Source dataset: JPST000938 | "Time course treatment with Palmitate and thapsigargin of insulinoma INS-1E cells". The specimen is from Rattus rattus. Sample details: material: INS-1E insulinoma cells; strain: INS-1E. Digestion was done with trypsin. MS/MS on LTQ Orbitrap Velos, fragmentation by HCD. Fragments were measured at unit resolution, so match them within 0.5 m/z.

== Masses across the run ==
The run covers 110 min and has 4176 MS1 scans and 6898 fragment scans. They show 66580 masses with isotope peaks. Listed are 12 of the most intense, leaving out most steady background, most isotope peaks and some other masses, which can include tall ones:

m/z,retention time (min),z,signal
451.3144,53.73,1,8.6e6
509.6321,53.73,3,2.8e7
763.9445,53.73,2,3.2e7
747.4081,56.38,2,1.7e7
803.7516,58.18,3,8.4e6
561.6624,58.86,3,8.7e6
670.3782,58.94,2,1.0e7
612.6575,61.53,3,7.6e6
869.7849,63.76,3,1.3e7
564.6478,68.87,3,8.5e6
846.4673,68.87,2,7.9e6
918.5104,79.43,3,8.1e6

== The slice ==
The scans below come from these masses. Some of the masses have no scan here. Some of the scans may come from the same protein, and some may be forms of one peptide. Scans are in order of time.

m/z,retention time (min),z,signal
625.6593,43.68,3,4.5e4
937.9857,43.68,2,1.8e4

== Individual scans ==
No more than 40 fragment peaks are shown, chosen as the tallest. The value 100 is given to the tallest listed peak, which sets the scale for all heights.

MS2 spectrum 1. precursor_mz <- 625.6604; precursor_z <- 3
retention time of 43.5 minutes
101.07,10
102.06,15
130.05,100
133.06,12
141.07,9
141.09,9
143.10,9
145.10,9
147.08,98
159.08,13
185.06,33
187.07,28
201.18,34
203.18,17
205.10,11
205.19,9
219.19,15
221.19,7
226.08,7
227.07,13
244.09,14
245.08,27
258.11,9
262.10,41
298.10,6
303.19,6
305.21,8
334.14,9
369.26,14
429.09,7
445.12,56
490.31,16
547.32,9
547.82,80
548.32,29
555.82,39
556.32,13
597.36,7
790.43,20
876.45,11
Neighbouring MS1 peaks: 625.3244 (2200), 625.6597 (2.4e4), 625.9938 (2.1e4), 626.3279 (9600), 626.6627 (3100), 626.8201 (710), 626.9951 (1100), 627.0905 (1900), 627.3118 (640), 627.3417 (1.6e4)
Best candidate: [iTRAQ8plex]-TFRADGAATYVENR [0.90]
Source protein: sphingosine kinase (Sphk2, A6JB73, Rattus norvegicus)
Assignments: y2++ (145.10), b8++ (547.82)

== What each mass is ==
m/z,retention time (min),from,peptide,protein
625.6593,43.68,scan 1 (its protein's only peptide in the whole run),[iTRAQ8plex]-TFRADGAATYVENR,Sphk2 (rests on one peptide)
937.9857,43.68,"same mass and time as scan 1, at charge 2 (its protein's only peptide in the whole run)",[iTRAQ8plex]-TFRADGAATYVENR,Sphk2 (rests on one peptide)